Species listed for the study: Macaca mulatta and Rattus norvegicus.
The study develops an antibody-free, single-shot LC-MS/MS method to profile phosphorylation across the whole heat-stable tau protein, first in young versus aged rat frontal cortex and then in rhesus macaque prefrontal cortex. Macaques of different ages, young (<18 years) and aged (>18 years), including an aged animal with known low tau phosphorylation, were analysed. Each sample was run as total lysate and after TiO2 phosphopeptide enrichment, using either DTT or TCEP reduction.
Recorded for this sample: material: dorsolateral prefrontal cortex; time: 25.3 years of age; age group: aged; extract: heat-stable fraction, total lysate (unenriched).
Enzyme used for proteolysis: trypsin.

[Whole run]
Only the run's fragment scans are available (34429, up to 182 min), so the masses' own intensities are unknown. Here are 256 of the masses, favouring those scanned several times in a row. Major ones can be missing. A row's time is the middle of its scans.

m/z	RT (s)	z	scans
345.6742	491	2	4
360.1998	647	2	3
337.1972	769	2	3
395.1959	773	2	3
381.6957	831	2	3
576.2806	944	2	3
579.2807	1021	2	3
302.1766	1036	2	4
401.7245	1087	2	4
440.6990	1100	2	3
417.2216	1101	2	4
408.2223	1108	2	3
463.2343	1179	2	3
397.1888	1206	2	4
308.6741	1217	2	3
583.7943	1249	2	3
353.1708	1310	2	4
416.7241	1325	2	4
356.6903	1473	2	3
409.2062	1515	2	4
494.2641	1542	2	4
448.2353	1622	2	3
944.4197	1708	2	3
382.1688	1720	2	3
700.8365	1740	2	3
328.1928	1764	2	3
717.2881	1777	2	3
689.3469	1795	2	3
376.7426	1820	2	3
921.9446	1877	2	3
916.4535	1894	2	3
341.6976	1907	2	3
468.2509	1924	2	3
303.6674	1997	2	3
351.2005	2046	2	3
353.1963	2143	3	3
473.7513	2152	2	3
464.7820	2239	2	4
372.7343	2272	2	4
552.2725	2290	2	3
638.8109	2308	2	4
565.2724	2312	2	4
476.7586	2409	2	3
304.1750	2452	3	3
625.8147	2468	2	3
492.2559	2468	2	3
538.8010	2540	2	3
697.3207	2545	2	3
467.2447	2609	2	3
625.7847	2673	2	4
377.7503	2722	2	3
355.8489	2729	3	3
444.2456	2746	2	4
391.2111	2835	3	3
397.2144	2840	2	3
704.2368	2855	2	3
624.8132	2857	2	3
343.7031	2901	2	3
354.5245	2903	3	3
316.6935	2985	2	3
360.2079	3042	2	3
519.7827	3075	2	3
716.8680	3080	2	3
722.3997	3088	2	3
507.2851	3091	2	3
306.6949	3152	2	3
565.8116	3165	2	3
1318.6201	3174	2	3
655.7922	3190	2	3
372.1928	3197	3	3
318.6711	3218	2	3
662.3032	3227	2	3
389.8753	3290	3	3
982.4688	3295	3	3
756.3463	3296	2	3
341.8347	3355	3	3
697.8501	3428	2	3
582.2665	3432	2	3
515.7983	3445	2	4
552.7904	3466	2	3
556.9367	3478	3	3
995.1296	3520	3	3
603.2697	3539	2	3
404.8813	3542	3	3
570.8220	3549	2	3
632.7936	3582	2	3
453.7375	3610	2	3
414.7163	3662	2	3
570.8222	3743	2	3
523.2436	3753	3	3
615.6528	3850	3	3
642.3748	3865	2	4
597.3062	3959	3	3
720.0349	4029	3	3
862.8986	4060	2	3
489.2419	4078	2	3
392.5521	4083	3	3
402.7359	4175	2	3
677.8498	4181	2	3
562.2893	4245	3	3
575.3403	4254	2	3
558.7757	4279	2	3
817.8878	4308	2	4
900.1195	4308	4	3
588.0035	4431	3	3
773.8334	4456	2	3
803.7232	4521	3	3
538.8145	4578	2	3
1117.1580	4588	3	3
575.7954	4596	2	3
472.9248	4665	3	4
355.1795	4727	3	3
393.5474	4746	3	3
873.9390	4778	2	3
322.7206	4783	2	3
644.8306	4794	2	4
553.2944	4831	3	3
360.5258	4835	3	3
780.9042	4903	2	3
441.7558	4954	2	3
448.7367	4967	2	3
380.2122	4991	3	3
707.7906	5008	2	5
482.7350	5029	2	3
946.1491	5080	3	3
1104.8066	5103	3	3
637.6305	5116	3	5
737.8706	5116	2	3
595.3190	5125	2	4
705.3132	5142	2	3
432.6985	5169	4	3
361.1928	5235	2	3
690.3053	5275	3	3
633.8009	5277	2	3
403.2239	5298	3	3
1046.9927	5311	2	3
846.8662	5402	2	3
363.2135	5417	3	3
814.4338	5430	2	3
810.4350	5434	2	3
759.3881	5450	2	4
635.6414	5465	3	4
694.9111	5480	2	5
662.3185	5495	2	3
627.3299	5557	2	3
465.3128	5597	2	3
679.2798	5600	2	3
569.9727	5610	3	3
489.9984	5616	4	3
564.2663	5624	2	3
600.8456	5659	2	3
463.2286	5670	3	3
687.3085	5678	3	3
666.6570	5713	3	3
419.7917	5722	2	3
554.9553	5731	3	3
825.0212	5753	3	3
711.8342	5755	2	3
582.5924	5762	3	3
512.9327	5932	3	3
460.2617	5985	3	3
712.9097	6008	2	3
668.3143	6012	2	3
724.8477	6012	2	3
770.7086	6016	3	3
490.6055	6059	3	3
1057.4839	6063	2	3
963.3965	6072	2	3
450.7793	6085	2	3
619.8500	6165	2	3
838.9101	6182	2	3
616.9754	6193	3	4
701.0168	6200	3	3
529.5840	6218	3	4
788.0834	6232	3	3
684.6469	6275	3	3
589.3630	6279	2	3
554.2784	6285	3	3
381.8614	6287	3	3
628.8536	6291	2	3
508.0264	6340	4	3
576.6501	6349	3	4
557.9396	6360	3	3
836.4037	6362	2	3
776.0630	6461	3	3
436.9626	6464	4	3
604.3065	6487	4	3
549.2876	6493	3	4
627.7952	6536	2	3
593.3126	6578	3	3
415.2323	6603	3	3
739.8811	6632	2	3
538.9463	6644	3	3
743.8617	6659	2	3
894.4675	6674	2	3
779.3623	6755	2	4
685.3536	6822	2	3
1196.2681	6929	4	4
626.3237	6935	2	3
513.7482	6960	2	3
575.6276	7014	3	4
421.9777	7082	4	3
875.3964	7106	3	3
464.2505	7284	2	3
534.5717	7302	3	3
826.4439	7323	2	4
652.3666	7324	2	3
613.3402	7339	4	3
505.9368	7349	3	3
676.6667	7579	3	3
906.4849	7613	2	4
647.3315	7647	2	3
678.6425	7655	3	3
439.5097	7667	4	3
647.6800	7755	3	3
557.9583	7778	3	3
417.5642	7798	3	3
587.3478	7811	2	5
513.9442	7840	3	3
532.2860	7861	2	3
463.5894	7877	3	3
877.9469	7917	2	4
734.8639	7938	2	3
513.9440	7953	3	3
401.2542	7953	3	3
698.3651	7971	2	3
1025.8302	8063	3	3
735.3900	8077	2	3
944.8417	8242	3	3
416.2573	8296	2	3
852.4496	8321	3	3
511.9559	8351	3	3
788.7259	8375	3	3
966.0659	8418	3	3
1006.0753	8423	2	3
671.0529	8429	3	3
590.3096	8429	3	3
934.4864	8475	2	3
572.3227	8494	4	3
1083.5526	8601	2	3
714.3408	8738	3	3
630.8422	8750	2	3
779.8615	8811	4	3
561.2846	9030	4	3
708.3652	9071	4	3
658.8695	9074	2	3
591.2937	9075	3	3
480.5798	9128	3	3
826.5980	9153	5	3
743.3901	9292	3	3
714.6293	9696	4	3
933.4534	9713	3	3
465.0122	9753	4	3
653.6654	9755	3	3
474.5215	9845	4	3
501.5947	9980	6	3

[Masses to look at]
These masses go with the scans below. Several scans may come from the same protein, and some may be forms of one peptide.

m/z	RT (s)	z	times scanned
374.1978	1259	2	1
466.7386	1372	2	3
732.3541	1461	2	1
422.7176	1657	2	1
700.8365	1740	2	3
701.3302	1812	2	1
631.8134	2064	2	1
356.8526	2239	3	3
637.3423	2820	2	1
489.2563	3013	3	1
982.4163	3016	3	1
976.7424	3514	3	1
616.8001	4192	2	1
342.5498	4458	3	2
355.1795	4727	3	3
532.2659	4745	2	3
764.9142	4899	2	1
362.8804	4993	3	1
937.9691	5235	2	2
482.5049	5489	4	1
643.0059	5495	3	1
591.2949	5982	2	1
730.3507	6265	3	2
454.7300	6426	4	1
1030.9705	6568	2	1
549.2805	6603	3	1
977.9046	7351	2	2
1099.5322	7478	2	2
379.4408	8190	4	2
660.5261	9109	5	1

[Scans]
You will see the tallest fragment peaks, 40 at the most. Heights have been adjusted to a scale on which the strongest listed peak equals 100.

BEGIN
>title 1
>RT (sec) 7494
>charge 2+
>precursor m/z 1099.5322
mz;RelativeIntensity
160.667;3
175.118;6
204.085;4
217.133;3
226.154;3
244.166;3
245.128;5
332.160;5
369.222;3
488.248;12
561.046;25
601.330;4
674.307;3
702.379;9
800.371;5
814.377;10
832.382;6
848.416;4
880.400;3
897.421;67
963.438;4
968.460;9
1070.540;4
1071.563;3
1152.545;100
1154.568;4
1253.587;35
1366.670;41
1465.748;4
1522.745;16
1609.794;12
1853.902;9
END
Annotated peaks: 175.118 y1; 800.371 y7; 897.421 y8; 968.460 y9; 1152.545 y11; 1253.587 y12; 1366.670 y13; 1465.748 y14; 1522.745 y15; 1609.794 y16; 1853.902 y18; 832.382 b9; 880.400 y8-NH3; 814.377 b9-H2O; 217.133 internal PF-CO; 245.128 internal PF; 332.160 internal SPF; 488.248 internal PFSGV; 601.330 internal PFSGVL
First choice: ADASPFSGVLTPSAPPGPEMNR (firm, 99%)
Protein: Protein transport protein sec16 (SEC16A, F7DM84)

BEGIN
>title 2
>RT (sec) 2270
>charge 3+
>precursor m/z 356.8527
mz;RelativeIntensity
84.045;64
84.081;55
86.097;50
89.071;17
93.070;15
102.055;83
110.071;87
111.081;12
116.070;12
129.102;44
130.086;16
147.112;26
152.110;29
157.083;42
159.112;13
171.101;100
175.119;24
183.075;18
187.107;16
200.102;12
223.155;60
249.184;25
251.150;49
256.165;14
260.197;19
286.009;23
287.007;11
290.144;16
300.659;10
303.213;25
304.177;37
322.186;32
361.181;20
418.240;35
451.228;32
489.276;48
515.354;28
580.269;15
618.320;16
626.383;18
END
Annotated peaks: 147.112 y1; 303.213 y2; 152.110 y2++; 418.240 y3; 489.276 y4; 618.320 y5; 251.150 b2; 322.186 b3; 451.228 b4; 580.269 b5; 129.102 y1-H2O; 130.086 y1-NH3; 300.659 y5-H2O++; 304.177 b3-H2O; 223.155 a2; 84.045 Imm-E-H2O; 84.081 Imm-K-NH3; 86.097 Imm-L/I; 102.055 Imm-E; 110.071 Imm-H
First choice: HIAEEADRK (firm, 99%)
Protein: Tropomyosin 3 (TPM3, A0A5K1VBZ1) (or a close relative)

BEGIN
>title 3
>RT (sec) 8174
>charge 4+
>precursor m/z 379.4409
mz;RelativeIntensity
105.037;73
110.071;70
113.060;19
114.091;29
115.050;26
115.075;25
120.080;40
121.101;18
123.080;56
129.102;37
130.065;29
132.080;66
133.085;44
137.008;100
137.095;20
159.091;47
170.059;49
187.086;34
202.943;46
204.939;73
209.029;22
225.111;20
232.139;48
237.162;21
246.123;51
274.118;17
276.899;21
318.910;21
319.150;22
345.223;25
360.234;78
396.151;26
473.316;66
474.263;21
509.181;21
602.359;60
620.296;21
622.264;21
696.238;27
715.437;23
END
Annotated peaks: 360.234 y3; 473.316 y4; 237.162 y4++; 602.359 y5; 715.437 y6; 274.118 b2; 129.102 y1-H2O; 246.123 a2; 396.151 internal EEH; 110.071 Imm-H; 159.091 Imm-W
First choice: SWEEHMIEIGRK (good, 90%)
Protein: Transcription factor A, mitochondrial (TFAM, F7FXP0)

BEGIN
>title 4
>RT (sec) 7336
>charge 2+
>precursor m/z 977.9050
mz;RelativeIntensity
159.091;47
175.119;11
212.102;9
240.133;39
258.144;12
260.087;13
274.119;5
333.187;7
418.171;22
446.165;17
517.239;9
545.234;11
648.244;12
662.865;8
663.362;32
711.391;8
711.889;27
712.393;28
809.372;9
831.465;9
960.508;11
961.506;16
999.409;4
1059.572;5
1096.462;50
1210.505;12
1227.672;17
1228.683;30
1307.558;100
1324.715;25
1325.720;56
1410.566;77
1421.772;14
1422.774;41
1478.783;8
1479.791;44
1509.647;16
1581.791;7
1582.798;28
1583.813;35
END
Annotated peaks: 175.119 y1; 809.372 y7; 999.409 y9; 1096.462 y10; 1210.505 y11; 1307.558 y12; 1410.566 y13; 1509.647 y14; 260.087 b3; 446.165 b4; 545.234 b5; 648.244 b6; 418.171 a4; 517.239 a5; 212.102 internal PN; 159.091 Imm-W
First choice: SGDWVCPNPSCGNMNFAR (firm, 99%)
Protein: RNA-binding protein 56 (EGK_08418, G7NH25)

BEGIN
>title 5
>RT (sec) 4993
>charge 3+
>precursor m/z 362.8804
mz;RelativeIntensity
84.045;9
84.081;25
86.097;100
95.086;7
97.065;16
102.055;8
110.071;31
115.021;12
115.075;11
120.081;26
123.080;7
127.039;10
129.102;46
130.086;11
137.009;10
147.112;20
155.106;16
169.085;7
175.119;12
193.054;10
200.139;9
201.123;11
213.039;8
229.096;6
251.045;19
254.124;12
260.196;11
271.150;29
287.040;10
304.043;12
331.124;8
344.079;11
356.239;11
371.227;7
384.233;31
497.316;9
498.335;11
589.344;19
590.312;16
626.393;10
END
Annotated peaks: 147.112 y1; 260.196 y2; 590.312 y5; 271.150 b2; 384.233 b3; 497.316 b4; 129.102 y1-H2O; 130.086 y1-NH3; 371.227 y3-H2O; 254.124 b2-NH3; 356.239 a3; 331.124 internal SNE; 84.045 Imm-E-H2O; 84.081 Imm-K-NH3; 86.097 Imm-L/I; 102.055 Imm-E
First choice: NRLLSNELK (firm, 99%)
Protein: Tropomyosin 3 (TPM3, A0A5K1VBZ1)

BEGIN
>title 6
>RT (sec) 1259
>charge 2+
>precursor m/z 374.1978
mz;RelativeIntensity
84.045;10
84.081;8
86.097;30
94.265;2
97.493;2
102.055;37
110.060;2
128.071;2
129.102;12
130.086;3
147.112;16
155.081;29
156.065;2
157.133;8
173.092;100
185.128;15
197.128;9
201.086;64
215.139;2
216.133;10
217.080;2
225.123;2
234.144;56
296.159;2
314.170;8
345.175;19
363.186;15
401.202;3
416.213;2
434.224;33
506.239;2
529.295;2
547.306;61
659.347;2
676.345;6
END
Annotated peaks: 147.112 y1; 234.144 y2; 363.186 y3; 434.224 y4; 547.306 y5; 676.345 y6; 201.086 b2; 314.170 b3; 129.102 y1-H2O; 130.086 y1-NH3; 216.133 y2-H2O; 345.175 y3-H2O; 416.213 y4-H2O; 529.295 y5-H2O; 296.159 b3-H2O; 173.092 a2; 157.133 internal LA-CO; 185.128 internal LA; 217.080 internal ES; 401.202 internal LAES; 84.045 Imm-E-H2O; 84.081 Imm-K-NH3; 86.097 Imm-L/I; 102.055 Imm-E
First choice: AELAESK (firm, 99%)
Protein: Tropomyosin 3 (TPM3, A0A5K1VBZ1)

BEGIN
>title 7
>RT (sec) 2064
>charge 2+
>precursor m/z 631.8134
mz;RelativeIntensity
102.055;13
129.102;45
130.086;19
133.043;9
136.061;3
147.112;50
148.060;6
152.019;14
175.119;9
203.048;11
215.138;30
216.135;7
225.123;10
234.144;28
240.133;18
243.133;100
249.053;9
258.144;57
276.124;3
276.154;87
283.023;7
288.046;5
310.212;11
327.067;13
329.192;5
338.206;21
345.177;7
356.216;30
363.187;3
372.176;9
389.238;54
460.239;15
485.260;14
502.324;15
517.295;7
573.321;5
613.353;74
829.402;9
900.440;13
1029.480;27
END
Compared with scan 6, this peptide measures about 515.23 Da heavier. Recurring here: scan 6's y1, y2 and y3. Shifted by that mass: that scan's b3 to 829.402 (b7 here).
Annotated peaks: 147.112 y1; 234.144 y2; 363.187 y3; 829.402 b7; 900.440 b8; 1029.480 b9; 129.102 y1-H2O; 130.086 y1-NH3; 216.135 y2-H2O; 345.177 y3-H2O; 102.055 Imm-E
First choice: TEERAELAESK (good, 90%)
Protein: Tropomyosin 3 (TPM3, A0A5K1VBZ1)

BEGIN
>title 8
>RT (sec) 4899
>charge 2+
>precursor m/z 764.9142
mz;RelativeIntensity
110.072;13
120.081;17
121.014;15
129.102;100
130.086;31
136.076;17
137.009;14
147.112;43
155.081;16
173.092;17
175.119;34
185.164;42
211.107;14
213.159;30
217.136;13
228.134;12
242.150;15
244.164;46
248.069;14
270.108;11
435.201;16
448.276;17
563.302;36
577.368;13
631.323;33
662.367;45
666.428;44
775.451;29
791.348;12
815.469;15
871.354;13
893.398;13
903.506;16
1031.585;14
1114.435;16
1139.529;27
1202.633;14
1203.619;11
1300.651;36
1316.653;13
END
Annotated peaks: 147.112 y1; 448.276 y4; 563.302 y5; 662.367 y6; 775.451 y7; 903.506 y8; 1202.633 y11; 213.159 b2; 129.102 y1-H2O; 130.086 y1-NH3; 185.164 a2
First choice: VLNGNQQIVDTSLK (good, 90%)
Protein: Nuclear FMR1 interacting protein 2 (NUFIP2, F6T4V2)

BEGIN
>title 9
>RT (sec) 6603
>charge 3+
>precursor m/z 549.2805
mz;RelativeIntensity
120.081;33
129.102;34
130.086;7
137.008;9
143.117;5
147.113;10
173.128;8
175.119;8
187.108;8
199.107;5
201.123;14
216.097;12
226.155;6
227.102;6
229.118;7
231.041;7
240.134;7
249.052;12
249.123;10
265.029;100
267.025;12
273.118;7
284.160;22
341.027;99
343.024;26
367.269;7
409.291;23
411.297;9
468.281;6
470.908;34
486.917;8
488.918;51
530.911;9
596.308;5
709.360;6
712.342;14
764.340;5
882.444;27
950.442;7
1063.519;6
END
Annotated peaks: 147.113 y1; 764.340 y6; 950.442 y8; 1063.519 y9; 596.308 y10++; 709.360 y12++; 229.118 b2; 129.102 y1-H2O; 130.086 y1-NH3; 201.123 a2; 120.081 Imm-F
First choice: IDPEKLSVDSHFMK (good, 90%)
Protein: Acyl carrier protein (EGK_12602, G7NQ15)

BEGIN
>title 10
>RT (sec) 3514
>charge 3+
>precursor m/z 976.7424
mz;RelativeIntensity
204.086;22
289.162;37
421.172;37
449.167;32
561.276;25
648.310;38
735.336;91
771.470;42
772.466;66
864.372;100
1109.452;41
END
Annotated peaks: 289.162 y3; 561.276 y6; 648.310 y7; 735.336 y8; 864.372 y9; 1109.452 y11; 449.167 b4; 421.172 a4
First choice: [Gln->pyro-Glu]-QSSYGQQPYNNQGQQQNMESSGSQGGR (good, 90%)
Protein: RNA-binding protein 56 (EGK_08418, G7NH25)

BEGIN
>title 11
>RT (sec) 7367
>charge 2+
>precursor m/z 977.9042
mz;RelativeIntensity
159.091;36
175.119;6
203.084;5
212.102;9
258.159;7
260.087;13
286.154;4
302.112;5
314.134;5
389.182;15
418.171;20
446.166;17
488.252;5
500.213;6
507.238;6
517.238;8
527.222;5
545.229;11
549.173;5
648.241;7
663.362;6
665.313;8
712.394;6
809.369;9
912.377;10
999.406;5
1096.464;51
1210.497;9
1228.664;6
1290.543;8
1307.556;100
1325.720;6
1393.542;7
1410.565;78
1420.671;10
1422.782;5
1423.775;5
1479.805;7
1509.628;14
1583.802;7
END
Same precursor as scan 4. The peaks in common include scan 4's y1, y7, y9, y10, y11, y12, y13 and y14.
Annotated peaks: 175.119 y1; 809.369 y7; 912.377 y8; 999.406 y9; 500.213 y9++; 1096.464 y10; 1210.497 y11; 1307.556 y12; 1410.565 y13; 1509.628 y14; 260.087 b3; 446.166 b4; 545.229 b5; 648.241 b6; 1290.543 y12-NH3; 1393.542 y13-NH3; 527.222 b5-H2O; 418.171 a4; 517.238 a5; 203.084 internal VC; 212.102 internal PN; 258.159 internal WV-CO; 286.154 internal WV; 302.112 internal DW; 159.091 Imm-W
First choice: SGDWVCPNPSCGNMNFAR (firm, 99%)
Protein: RNA-binding protein 56 (EGK_08418, G7NH25)

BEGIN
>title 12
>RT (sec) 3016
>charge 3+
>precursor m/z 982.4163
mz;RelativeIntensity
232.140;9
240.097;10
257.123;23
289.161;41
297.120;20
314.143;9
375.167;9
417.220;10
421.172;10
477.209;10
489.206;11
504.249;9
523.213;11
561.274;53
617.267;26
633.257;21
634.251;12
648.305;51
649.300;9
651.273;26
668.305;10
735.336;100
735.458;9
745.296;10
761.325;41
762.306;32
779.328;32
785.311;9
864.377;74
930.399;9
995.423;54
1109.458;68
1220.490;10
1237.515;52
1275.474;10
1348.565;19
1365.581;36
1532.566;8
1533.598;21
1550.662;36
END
Compared with scan 10, the neutral mass is about 17.02 Da heavier. Recurring here: scan 10's y3, y6, y7, y8, y9 and y11.
Annotated peaks: 232.140 y2; 289.161 y3; 417.220 y4; 504.249 y5; 561.274 y6; 648.305 y7; 735.336 y8; 864.377 y9; 995.423 y10; 1109.458 y11; 1237.515 y12; 1365.581 y13; 1550.662 y15; 523.213 b5; 651.273 b6; 779.328 b7; 489.206 y10-H2O++; 1220.490 y12-NH3; 1348.565 y13-NH3; 633.257 b6-H2O; 634.251 b6-NH3; 761.325 b7-H2O; 762.306 b7-NH3; 257.123 internal QQ; 314.143 internal GQQ; 375.167 internal PYN; 477.209 internal YGQQ; 617.267 internal PYNNQ
First choice: QSSYGQQPYNNQGQQQNMESSGSQGGR (firm, 99%)
Protein: RNA-binding protein 56 (EGK_08418, G7NH25)

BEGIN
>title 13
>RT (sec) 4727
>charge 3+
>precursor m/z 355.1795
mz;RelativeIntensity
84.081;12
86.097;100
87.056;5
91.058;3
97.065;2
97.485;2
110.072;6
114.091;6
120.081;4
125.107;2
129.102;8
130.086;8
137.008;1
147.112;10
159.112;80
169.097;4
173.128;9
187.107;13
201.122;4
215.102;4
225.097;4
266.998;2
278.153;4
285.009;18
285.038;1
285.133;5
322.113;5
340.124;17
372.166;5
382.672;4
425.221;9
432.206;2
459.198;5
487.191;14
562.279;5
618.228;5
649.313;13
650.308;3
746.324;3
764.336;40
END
Annotated peaks: 147.112 y1; 278.153 y2; 425.221 y3; 562.279 y4; 649.313 y5; 764.336 y6; 382.672 y6++; 432.206 y7++; 201.122 b2; 129.102 y1-H2O; 130.086 y1-NH3; 746.324 y6-H2O; 173.128 a2; 159.112 internal SV-CO; 169.097 internal SV-H2O; 187.107 internal SV; 215.102 internal VD; 225.097 internal SH; 285.133 internal HF; 322.113 internal DSH-H2O; 340.124 internal DSH; 372.166 internal SHF; 487.191 internal DSHF; 84.081 Imm-K-NH3; 86.097 Imm-L/I; 110.072 Imm-H; 120.081 Imm-F
First choice: LSVDSHFMK (firm, 99%)
Protein: Acyl carrier protein (EGK_12602, G7NQ15)

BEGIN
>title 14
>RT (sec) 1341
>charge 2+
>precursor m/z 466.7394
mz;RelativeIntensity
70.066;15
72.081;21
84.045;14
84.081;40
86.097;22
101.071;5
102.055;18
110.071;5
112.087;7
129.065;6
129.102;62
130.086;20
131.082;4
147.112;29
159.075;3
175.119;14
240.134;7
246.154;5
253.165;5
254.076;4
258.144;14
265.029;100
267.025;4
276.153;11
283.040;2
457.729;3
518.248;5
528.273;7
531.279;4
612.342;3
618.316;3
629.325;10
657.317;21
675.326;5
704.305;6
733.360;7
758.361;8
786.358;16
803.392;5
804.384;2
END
Annotated peaks: 175.119 y1; 675.326 y5; 804.384 y6; 258.144 b2; 629.325 b5; 758.361 b6; 657.317 y5-H2O; 786.358 y6-H2O; 240.134 b2-H2O; 457.729 parent-H2O++; 84.045 Imm-E-H2O; 84.081 Imm-K-NH3; 86.097 Imm-L/I; 102.055 Imm-E; 112.087 Imm-R-NH3
First choice: KELEEER (fair, 65%) or none of these (speculative, 35%)
Protein: Unconventional myosin-Vb (Myo5b, P70569, Rattus norvegicus), if the peptide is right

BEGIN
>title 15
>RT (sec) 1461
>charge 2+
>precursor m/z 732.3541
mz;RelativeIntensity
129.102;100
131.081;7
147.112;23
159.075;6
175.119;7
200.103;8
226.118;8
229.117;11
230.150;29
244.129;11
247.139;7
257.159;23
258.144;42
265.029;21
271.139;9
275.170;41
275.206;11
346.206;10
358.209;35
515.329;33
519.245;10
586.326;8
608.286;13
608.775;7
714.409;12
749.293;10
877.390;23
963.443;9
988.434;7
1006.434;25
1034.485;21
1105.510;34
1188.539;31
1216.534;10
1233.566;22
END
Annotated peaks: no ion series assigned
First choice: no confident match

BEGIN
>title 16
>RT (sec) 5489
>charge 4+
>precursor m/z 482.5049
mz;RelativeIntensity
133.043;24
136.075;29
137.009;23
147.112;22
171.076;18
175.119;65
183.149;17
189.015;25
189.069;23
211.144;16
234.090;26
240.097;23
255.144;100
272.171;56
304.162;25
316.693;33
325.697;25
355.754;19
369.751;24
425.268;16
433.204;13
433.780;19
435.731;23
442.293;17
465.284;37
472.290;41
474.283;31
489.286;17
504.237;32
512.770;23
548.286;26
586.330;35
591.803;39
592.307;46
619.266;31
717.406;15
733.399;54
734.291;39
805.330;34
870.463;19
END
Annotated peaks: 175.119 y1; 304.162 y2; 433.204 y3; 504.237 y4; 619.266 y5; 734.291 y6; 805.330 y7; 369.751 b6++; 433.780 b7++; 425.268 b7-NH3++
First choice: RKIQVLQQQADDAEER (firm, 99%)
Protein: Tropomyosin 3 (TPM3, A0A5K1VBZ1)

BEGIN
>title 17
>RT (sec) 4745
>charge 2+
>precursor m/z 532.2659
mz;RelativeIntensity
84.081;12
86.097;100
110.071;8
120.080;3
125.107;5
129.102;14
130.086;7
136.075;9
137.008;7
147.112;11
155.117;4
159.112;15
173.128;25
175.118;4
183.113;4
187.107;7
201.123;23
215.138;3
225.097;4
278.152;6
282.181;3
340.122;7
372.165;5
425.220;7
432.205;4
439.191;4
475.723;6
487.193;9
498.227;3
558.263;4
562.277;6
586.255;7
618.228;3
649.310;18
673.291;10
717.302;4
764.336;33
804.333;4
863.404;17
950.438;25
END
The same neutral mass as scan 13, at another charge and at about the same time. Shared peaks include that scan's b2, y1, y2, y3, y4, y5, y6 and y7++.
Annotated peaks: 147.112 y1; 278.152 y2; 425.220 y3; 562.277 y4; 649.310 y5; 764.336 y6; 863.404 y7; 432.205 y7++; 950.438 y8; 475.723 y8++; 201.123 b2; 129.102 y1-H2O; 130.086 y1-NH3; 183.113 b2-H2O; 282.181 b3-H2O; 173.128 a2; 159.112 internal SV-CO; 187.107 internal SV; 225.097 internal SH; 340.122 internal DSH; 372.165 internal SHF; 439.191 internal VDSH; 487.193 internal DSHF; 84.081 Imm-K-NH3; 86.097 Imm-L/I; 110.071 Imm-H; 120.080 Imm-F
First choice: LSVDSHFMK (firm, 99%)
Protein: Acyl carrier protein (EGK_12602, G7NQ15)

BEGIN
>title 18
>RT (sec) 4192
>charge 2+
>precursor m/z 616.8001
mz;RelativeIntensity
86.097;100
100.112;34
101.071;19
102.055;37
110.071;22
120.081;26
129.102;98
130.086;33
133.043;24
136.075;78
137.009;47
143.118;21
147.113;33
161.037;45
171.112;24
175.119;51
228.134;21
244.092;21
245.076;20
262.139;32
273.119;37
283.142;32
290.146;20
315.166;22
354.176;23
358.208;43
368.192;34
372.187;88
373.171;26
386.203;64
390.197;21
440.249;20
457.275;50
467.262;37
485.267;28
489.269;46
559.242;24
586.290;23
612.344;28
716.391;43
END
Annotated peaks: 147.113 y1; 262.139 y2; 390.197 y3; 489.269 y4; 716.391 y6; 129.102 y1-H2O; 130.086 y1-NH3; 372.187 y3-H2O; 373.171 y3-NH3; 133.043 a1; 86.097 Imm-L/I; 101.071 Imm-Q; 102.055 Imm-E
First choice: C[Carbamidomethyl]ENLNIVQDK (fair, 75%) or C[Carbamidomethyl]ENLNLVQDK (speculative, 25%)
Protein: Nuclear FMR1 interacting protein 2 (NUFIP2, F6T4V2)

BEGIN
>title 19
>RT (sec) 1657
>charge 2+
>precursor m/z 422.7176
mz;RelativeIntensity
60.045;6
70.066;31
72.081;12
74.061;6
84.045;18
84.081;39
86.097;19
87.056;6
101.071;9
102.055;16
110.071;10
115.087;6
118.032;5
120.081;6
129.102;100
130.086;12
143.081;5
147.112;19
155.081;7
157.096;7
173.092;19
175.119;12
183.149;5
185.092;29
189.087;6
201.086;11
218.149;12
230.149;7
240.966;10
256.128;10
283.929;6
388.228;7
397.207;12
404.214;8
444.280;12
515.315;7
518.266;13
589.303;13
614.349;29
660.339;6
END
Annotated peaks: 175.119 y1; 518.266 y5; 589.303 y6; 660.339 y7; 185.092 b2; 256.128 b3; 157.096 a2; 74.061 Imm-T; 84.045 Imm-Q-NH3; 101.071 Imm-Q
First choice: [Acetyl]-AAAATQGGR (firm, 99%)
Protein: Signal peptidase complex subunit 2 (EGK_06681, G7NEC2)

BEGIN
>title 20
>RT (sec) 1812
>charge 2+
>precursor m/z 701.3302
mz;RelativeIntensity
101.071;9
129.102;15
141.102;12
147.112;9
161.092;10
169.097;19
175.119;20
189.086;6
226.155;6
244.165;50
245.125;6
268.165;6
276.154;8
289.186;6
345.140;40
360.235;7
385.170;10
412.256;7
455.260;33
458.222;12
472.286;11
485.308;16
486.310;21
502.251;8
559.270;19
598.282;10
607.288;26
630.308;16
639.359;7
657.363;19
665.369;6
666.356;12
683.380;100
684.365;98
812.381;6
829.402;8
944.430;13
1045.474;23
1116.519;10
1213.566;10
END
Annotated peaks: 147.112 y1; 276.154 y2; 502.251 y4; 559.270 y5; 630.308 y6; 829.402 y8; 944.430 y9; 1045.474 y10; 1116.519 y11; 1213.566 y12; 607.288 y12++; 189.086 b2; 458.222 b5; 129.102 y1-H2O; 812.381 y8-NH3; 598.282 y12-H2O++; 161.092 a2; 345.140 internal TN[Deamidated]Q; 385.170 internal PATN[Deamidated]; 101.071 Imm-Q
First choice: TSPATN[Deamidated]QAAGPEEK (firm, 98%)
Protein: Purkinje cell protein 4-like protein 1 (PCP4L1, H9FYP4)

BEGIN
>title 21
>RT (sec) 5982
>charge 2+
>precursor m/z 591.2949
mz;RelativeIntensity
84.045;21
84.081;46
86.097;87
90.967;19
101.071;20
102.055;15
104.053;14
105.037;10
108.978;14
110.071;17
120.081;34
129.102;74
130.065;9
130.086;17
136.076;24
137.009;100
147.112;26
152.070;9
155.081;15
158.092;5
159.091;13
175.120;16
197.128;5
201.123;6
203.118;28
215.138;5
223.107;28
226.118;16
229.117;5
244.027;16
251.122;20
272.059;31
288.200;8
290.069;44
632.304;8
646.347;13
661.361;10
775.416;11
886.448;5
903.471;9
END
Annotated peaks: 147.112 y1; 775.416 y7; 903.471 y8; 129.102 y1-H2O; 130.086 y1-NH3; 886.448 y8-NH3; 251.122 a2; 84.045 Imm-E-H2O; 84.081 Imm-K-NH3; 86.097 Imm-L/I; 101.071 Imm-Q; 102.055 Imm-E; 104.053 Imm-M; 120.081 Imm-F
First choice: FMQASEDLLK (fair, 70%) or none of these (speculative, 30%)
Protein: Nucleoside diphosphate kinase (NME2, F7H6X2), if the peptide is right

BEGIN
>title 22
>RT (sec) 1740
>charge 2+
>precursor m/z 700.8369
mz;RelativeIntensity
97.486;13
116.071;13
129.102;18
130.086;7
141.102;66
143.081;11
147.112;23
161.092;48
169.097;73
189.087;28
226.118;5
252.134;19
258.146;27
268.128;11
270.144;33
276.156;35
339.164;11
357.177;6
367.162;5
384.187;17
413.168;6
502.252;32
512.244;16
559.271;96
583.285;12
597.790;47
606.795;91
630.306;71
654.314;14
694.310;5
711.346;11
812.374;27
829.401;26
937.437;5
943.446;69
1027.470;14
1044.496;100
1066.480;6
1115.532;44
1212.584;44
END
Against scan 20, this peptide measures about 0.99 Da lighter. The peaks in common include that scan's b2, y1, y2, y4, y5, y6 and y8. Moved by the same mass, divided by the ion's charge: that scan's y9 to 943.446, y10 to 1044.496, y11 to 1115.532, y12 to 1212.584, y12++ to 606.795.
Annotated peaks: 147.112 y1; 276.156 y2; 502.252 y4; 559.271 y5; 630.306 y6; 829.401 y8; 943.446 y9; 1044.496 y10; 1115.532 y11; 1212.584 y12; 606.795 y12++; 189.087 b2; 357.177 b4; 129.102 y1-H2O; 130.086 y1-NH3; 812.374 y8-NH3; 1027.470 y10-NH3; 597.790 y12-H2O++; 268.128 b3-H2O; 339.164 b4-H2O; 161.092 a2; 258.146 a3; 141.102 internal PA-CO; 143.081 internal AA; 169.097 internal PA; 226.118 internal AGP; 252.134 internal PAT-H2O; 270.144 internal PAT; 384.187 internal PATN; 413.168 internal GPEE; 512.244 internal PATNQ; 583.285 internal PATNQA
First choice: TSPATNQAAGPEEK (firm, 99%)
Protein: Purkinje cell protein 4-like protein 1 (PCP4L1, H9FYP4)

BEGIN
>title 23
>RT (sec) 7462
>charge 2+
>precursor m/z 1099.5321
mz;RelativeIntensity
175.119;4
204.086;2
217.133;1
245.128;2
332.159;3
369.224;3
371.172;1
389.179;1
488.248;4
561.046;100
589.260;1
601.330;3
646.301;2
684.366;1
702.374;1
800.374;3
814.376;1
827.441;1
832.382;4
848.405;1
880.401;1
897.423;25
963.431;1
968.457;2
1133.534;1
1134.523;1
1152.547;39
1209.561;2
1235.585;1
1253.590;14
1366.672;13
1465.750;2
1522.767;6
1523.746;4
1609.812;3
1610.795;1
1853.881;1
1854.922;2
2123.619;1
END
The same precursor as scan 1. Recurring here: that scan's y8, y9, y11, y12, y13, y14, y15 and y16.
Annotated peaks: 175.119 y1; 646.301 y5; 800.374 y7; 897.423 y8; 968.457 y9; 1152.547 y11; 1253.590 y12; 1366.672 y13; 1465.750 y14; 1522.767 y15; 1609.812 y16; 589.260 b6; 832.382 b9; 880.401 y8-NH3; 1134.523 y11-H2O; 1235.585 y12-H2O; 814.376 b9-H2O; 217.133 internal PF-CO; 245.128 internal PF; 332.159 internal SPF; 389.179 internal PFSG; 488.248 internal PFSGV; 601.330 internal PFSGVL
First choice: ADASPFSGVLTPSAPPGPEMNR (firm, 99%)
Protein: Protein transport protein sec16 (SEC16A, F7DM84)

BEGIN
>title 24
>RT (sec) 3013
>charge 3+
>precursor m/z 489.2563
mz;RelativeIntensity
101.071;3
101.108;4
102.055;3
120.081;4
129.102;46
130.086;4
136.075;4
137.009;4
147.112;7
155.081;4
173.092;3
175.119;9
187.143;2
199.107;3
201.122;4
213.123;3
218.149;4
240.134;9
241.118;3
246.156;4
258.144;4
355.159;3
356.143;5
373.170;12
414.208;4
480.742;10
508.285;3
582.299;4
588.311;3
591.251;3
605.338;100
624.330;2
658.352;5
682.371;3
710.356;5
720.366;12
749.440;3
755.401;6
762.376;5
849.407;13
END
Annotated peaks: 175.119 y1; 246.156 y2; 658.352 y6; 755.401 y7; 414.208 b3; 582.299 b5; 710.356 b6; 101.071 Imm-Q; 102.055 Imm-E
First choice: RQEPAQPPISDAR isolated at M+1 (good, 85%) or none of these (speculative, 15%)
Protein: Wiskott-Aldrich syndrome protein family member (WASF3, F7DDG6)

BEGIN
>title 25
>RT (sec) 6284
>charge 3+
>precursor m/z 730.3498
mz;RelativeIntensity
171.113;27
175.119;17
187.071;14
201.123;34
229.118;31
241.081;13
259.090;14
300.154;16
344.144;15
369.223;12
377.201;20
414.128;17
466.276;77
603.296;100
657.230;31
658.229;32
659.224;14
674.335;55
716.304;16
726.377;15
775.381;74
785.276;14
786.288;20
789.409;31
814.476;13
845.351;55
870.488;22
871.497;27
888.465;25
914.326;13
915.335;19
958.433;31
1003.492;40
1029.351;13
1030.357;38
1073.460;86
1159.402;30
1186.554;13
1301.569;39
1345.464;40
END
Annotated peaks: 377.201 y3; 603.296 y5; 674.335 y6; 775.381 y7; 888.465 y8; 1003.492 y9; 716.304 b6; 845.351 b7; 958.433 b8; 1073.460 b9; 1186.554 b10; 1301.569 b11; 201.123 internal ID-CO; 229.118 internal ID; 241.081 internal EE-H2O; 259.090 internal EE; 344.144 internal DID
First choice: KAEEEEEIDIDLTAPETEK (firm, 99%)
Protein: Purkinje cell protein 4-like protein 1 (PCP4L1, H9FYP4)

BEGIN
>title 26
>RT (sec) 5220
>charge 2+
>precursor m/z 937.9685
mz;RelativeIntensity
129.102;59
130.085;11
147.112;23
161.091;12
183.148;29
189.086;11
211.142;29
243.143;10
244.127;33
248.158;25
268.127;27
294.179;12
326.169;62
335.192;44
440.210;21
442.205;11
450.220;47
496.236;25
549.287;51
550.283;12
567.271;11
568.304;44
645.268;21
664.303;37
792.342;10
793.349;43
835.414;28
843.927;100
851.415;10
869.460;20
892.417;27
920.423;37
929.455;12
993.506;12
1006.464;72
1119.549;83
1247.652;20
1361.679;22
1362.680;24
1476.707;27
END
Annotated peaks: 147.112 y1; 248.158 y2; 335.192 y3; 450.220 y4; 549.287 y5; 664.303 y6; 793.349 y7; 892.417 y8; 1006.464 y9; 1119.549 y10; 1247.652 y11; 1361.679 y12; 1476.707 y13; 843.927 y15++; 189.086 b2; 869.460 b8; 129.102 y1-H2O; 130.085 y1-NH3; 835.414 y15-NH3++; 268.127 b3-H2O; 496.236 b5-H2O; 161.091 a2; 929.455 parent-NH3++; 183.148 internal PL-CO; 211.142 internal PL; 243.143 internal NK; 326.169 internal PLD; 440.210 internal PLDN; 568.304 internal PLDNK; 1362.680 y12 M+1
First choice: STPLDNKLNVEDVDSTK (firm, 99%)
Protein: Secretogranin-3 (EGK_17495, A0A8J8YHC9)

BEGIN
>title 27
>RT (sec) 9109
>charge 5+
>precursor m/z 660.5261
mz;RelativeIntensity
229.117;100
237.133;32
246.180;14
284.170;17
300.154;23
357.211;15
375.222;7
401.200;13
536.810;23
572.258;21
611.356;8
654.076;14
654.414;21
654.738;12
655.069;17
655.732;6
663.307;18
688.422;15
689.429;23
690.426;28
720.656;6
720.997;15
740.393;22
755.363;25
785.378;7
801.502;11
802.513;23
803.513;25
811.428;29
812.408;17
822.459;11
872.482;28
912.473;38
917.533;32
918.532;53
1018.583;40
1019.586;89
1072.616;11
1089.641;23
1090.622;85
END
Annotated peaks: 284.170 y2; 611.356 y5; 740.393 y6; 811.428 y7; 912.473 y8; 572.258 b10++
First choice: SGLDHKFQDDPDGLHQLDGTPLTAEDIVHK (tentative, 60%) or none of these (tentative, 40%)
Protein: Secretogranin-3 (EGK_17495, A0A8J8YHC9), if the peptide is right

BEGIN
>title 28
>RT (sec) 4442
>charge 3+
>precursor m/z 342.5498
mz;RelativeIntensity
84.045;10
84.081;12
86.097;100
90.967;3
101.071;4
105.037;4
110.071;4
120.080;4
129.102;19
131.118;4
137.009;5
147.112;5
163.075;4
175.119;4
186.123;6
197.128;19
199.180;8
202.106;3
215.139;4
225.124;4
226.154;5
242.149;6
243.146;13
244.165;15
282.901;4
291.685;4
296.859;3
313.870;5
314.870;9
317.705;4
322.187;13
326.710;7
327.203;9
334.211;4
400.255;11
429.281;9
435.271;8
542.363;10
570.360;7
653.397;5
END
Annotated peaks: 147.112 y1; 244.165 y2; 429.281 y4; 542.363 y5; 129.102 y1-H2O; 226.154 y2-H2O; 653.397 y6-NH3; 327.203 y6-NH3++; 225.124 b2-H2O; 215.139 a2; 186.123 internal GK; 242.149 internal IQ; 84.045 Imm-E-H2O; 84.081 Imm-K-NH3; 86.097 Imm-L/I; 101.071 Imm-Q
First choice: ELIQLGKPK (firm, 99%)
Protein: Transcription factor A, mitochondrial (TFAM, F7FXP0)

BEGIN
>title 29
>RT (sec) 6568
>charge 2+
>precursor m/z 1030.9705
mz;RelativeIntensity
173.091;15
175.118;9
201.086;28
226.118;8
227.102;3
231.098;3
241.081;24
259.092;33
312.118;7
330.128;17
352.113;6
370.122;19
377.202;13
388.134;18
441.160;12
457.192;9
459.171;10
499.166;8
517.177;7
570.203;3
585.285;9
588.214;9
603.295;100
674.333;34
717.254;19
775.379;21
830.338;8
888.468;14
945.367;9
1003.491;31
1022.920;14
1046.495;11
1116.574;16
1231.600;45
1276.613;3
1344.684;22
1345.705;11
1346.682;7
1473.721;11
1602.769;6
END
Relative to scan 25, the neutral mass is about 128.10 Da lighter. Recurring here: scan 25's y3, y5, y6, y7, y8 and y9. Shifted by that mass: that scan's b6 to 588.214 (b5 here), b7 to 717.254 (b6 here), b8 to 830.338 (b7 here), b9 to 945.367 (b8 here).
Annotated peaks: 377.202 y3; 603.295 y5; 674.333 y6; 775.379 y7; 888.468 y8; 1003.491 y9; 1116.574 y10; 1231.600 y11; 1344.684 y12; 1473.721 y13; 1602.769 y14; 201.086 b2; 330.128 b3; 459.171 b4; 588.214 b5; 717.254 b6; 830.338 b7; 945.367 b8; 585.285 y5-H2O; 312.118 b3-H2O; 441.160 b4-H2O; 570.203 b5-H2O; 173.091 a2; 227.102 internal PE; 231.098 internal ET; 241.081 internal EE-H2O; 259.092 internal EE; 370.122 internal EEE-H2O; 388.134 internal EEE; 457.192 internal PETE; 517.177 internal EEEE
First choice: AEEEEEIDIDLTAPETEK (firm, 99%)
Protein: Purkinje cell protein 4-like protein 1 (PCP4L1, H9FYP4)

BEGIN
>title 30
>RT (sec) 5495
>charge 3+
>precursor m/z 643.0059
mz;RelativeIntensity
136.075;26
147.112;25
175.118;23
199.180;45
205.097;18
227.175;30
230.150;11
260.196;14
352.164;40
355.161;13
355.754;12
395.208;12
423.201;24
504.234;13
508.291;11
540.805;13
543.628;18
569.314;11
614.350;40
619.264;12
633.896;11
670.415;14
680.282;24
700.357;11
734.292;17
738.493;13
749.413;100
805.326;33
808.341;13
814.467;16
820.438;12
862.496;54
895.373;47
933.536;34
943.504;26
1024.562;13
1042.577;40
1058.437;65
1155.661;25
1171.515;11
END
Same neutral mass as scan 16, in a different charge state and at about the same time. Shared peaks include scan 16's y1, y4, y5, y6 and y7.
Annotated peaks: 175.118 y1; 504.234 y4; 619.264 y5; 734.292 y6; 805.326 y7; 738.493 b6
First choice: RKIQVLQQQADDAEER (good, 90%)
Protein: Tropomyosin 3 (TPM3, A0A5K1VBZ1)
Probably mixed in: KLVESLPQEIK (2+), giving 147.112 y1; 260.196 y2; 614.350 y5; 943.504 y8; 1024.562 b9; 1042.577 y9; 1155.661 y10

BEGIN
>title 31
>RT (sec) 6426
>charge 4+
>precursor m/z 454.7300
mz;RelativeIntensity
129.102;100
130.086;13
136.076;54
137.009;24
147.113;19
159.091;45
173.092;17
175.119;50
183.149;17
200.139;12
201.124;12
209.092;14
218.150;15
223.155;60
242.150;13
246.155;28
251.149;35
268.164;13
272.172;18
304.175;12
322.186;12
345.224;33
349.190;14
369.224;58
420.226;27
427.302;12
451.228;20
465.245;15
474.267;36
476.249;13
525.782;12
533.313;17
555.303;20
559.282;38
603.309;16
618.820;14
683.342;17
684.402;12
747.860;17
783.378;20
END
Against scan 2, this peptide measures about 747.35 Da heavier. Recurring here: scan 2's b2, b3 and b4. Moved by the same mass, divided by the ion's charge: scan 2's y2++ to 525.782 (y8++ here).
Annotated peaks: 175.119 y1; 246.155 y2; 345.224 y3; 474.267 y4; 603.309 y5; 525.782 y8++; 618.820 y10++; 683.342 y11++; 747.860 y12++; 783.378 y13++; 251.149 b2; 322.186 b3; 451.228 b4; 304.175 b3-H2O; 223.155 a2; 136.076 Imm-Y
First choice: HIAEEADRKYEEVAR (firm, 99%)
Protein: Tropomyosin 3 (TPM3, A0A5K1VBZ1) (or a close relative)

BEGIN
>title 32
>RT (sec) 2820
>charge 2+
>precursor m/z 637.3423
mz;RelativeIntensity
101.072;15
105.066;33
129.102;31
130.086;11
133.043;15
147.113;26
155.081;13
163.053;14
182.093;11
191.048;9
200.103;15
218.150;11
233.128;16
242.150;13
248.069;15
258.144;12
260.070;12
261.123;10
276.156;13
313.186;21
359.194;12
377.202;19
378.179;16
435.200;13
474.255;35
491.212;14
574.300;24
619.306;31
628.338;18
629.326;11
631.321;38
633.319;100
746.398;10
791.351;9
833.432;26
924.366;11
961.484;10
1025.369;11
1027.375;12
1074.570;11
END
Annotated peaks: 147.113 y1; 633.319 y7; 746.398 y8; 833.432 y9; 961.484 y10; 1074.570 y11; 200.103 b2; 313.186 b3; 129.102 y1-H2O; 130.086 y1-NH3; 182.093 b2-H2O; 101.072 a1; 628.338 parent-H2O++
First choice: QALQSIPAGSSSK (firm, 99%)
Protein: Protein transport protein sec16 (SEC16A, F7DM84)

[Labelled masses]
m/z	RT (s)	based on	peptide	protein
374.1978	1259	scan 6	AELAESK	TPM3
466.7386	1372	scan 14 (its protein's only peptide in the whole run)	KELEEER (uncertain)	Myo5b, if the peptide is right (rests on one peptide)
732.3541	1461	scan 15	not assigned	-
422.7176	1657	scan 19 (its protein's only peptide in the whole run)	[Acetyl]-AAAATQGGR	Signal peptidase complex subunit 2 (G7NEC2) (rests on one peptide)
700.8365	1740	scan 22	TSPATNQAAGPEEK	PCP4L1
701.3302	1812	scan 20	TSPATN[Deamidated]QAAGPEEK	PCP4L1
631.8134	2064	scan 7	TEERAELAESK	TPM3
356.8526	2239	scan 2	HIAEEADRK	TPM3 (or a close relative)
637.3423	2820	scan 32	QALQSIPAGSSSK	SEC16A
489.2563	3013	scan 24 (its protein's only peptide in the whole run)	RQEPAQPPISDAR isolated at M+1	WASF3 (rests on one peptide)
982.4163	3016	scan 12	QSSYGQQPYNNQGQQQNMESSGSQGGR	RNA-binding protein 56 (G7NH25)
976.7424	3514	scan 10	[Gln->pyro-Glu]-QSSYGQQPYNNQGQQQNMESSGSQGGR	RNA-binding protein 56 (G7NH25)
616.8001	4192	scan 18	C[Carbamidomethyl]ENLNIVQDK (I or L uncertain)	NUFIP2
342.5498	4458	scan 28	ELIQLGKPK	TFAM
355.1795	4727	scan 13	LSVDSHFMK	Acyl carrier protein (G7NQ15)
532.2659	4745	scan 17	LSVDSHFMK	Acyl carrier protein (G7NQ15)
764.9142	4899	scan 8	VLNGNQQIVDTSLK	NUFIP2
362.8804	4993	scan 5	NRLLSNELK	TPM3
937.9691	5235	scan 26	STPLDNKLNVEDVDSTK	Secretogranin-3 (A0A8J8YHC9)
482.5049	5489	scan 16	RKIQVLQQQADDAEER	TPM3
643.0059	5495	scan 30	RKIQVLQQQADDAEER	TPM3
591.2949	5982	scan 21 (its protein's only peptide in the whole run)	FMQASEDLLK (uncertain)	NME2, if the peptide is right (rests on one peptide)
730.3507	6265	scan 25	KAEEEEEIDIDLTAPETEK	PCP4L1
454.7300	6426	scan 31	HIAEEADRKYEEVAR	TPM3 (or a close relative)
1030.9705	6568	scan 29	AEEEEEIDIDLTAPETEK	PCP4L1
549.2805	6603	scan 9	IDPEKLSVDSHFMK	Acyl carrier protein (G7NQ15)
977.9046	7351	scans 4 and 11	SGDWVCPNPSCGNMNFAR	RNA-binding protein 56 (G7NH25)
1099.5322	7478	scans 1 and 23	ADASPFSGVLTPSAPPGPEMNR	SEC16A
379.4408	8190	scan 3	SWEEHMIEIGRK	TFAM
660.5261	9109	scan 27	SGLDHKFQDDPDGLHQLDGTPLTAEDIVHK (uncertain)	Secretogranin-3 (A0A8J8YHC9), if the peptide is right

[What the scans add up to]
- Scans 1, 23 and 32: 2 peptides of Protein transport protein sec16 (SEC16A, F7DM84). These scans cover residues 60-72 and 119-140 of its 2345 residues.
- Scans 2, 5, 6, 7, 16, 30 and 31: 6 peptides of Tropomyosin 3 (TPM3, A0A5K1VBZ1). These scans cover residues 12-27, 117-131, 143-153 and 231-239 of its 247 residues. 2 of the peptides could also come from a close relative.
- Scans 3 and 28: 2 peptides of Transcription factor A, mitochondrial (TFAM, F7FXP0). These scans cover residues 148-156 and 217-228 of its 248 residues.
- Scans 4, 10, 11 and 12: 2 peptides of RNA-binding protein 56 (EGK_08418, G7NH25). These scans cover residues 73-99 and 353-370 of its 590 residues.
- Scans 8 and 18: 2 peptides of Nuclear FMR1 interacting protein 2 (NUFIP2, F6T4V2). These scans cover residues 123-136 and 234-243 of its 695 residues.
- Scans 9, 13 and 17: 2 peptides of Acyl carrier protein (EGK_12602, G7NQ15). These scans cover residues 93-106 of its 156 residues.
- Scans 20, 22, 25 and 29: 3 peptides of Purkinje cell protein 4-like protein 1 (PCP4L1, H9FYP4). These scans cover residues 8-21 and 29-47 of its 68 residues.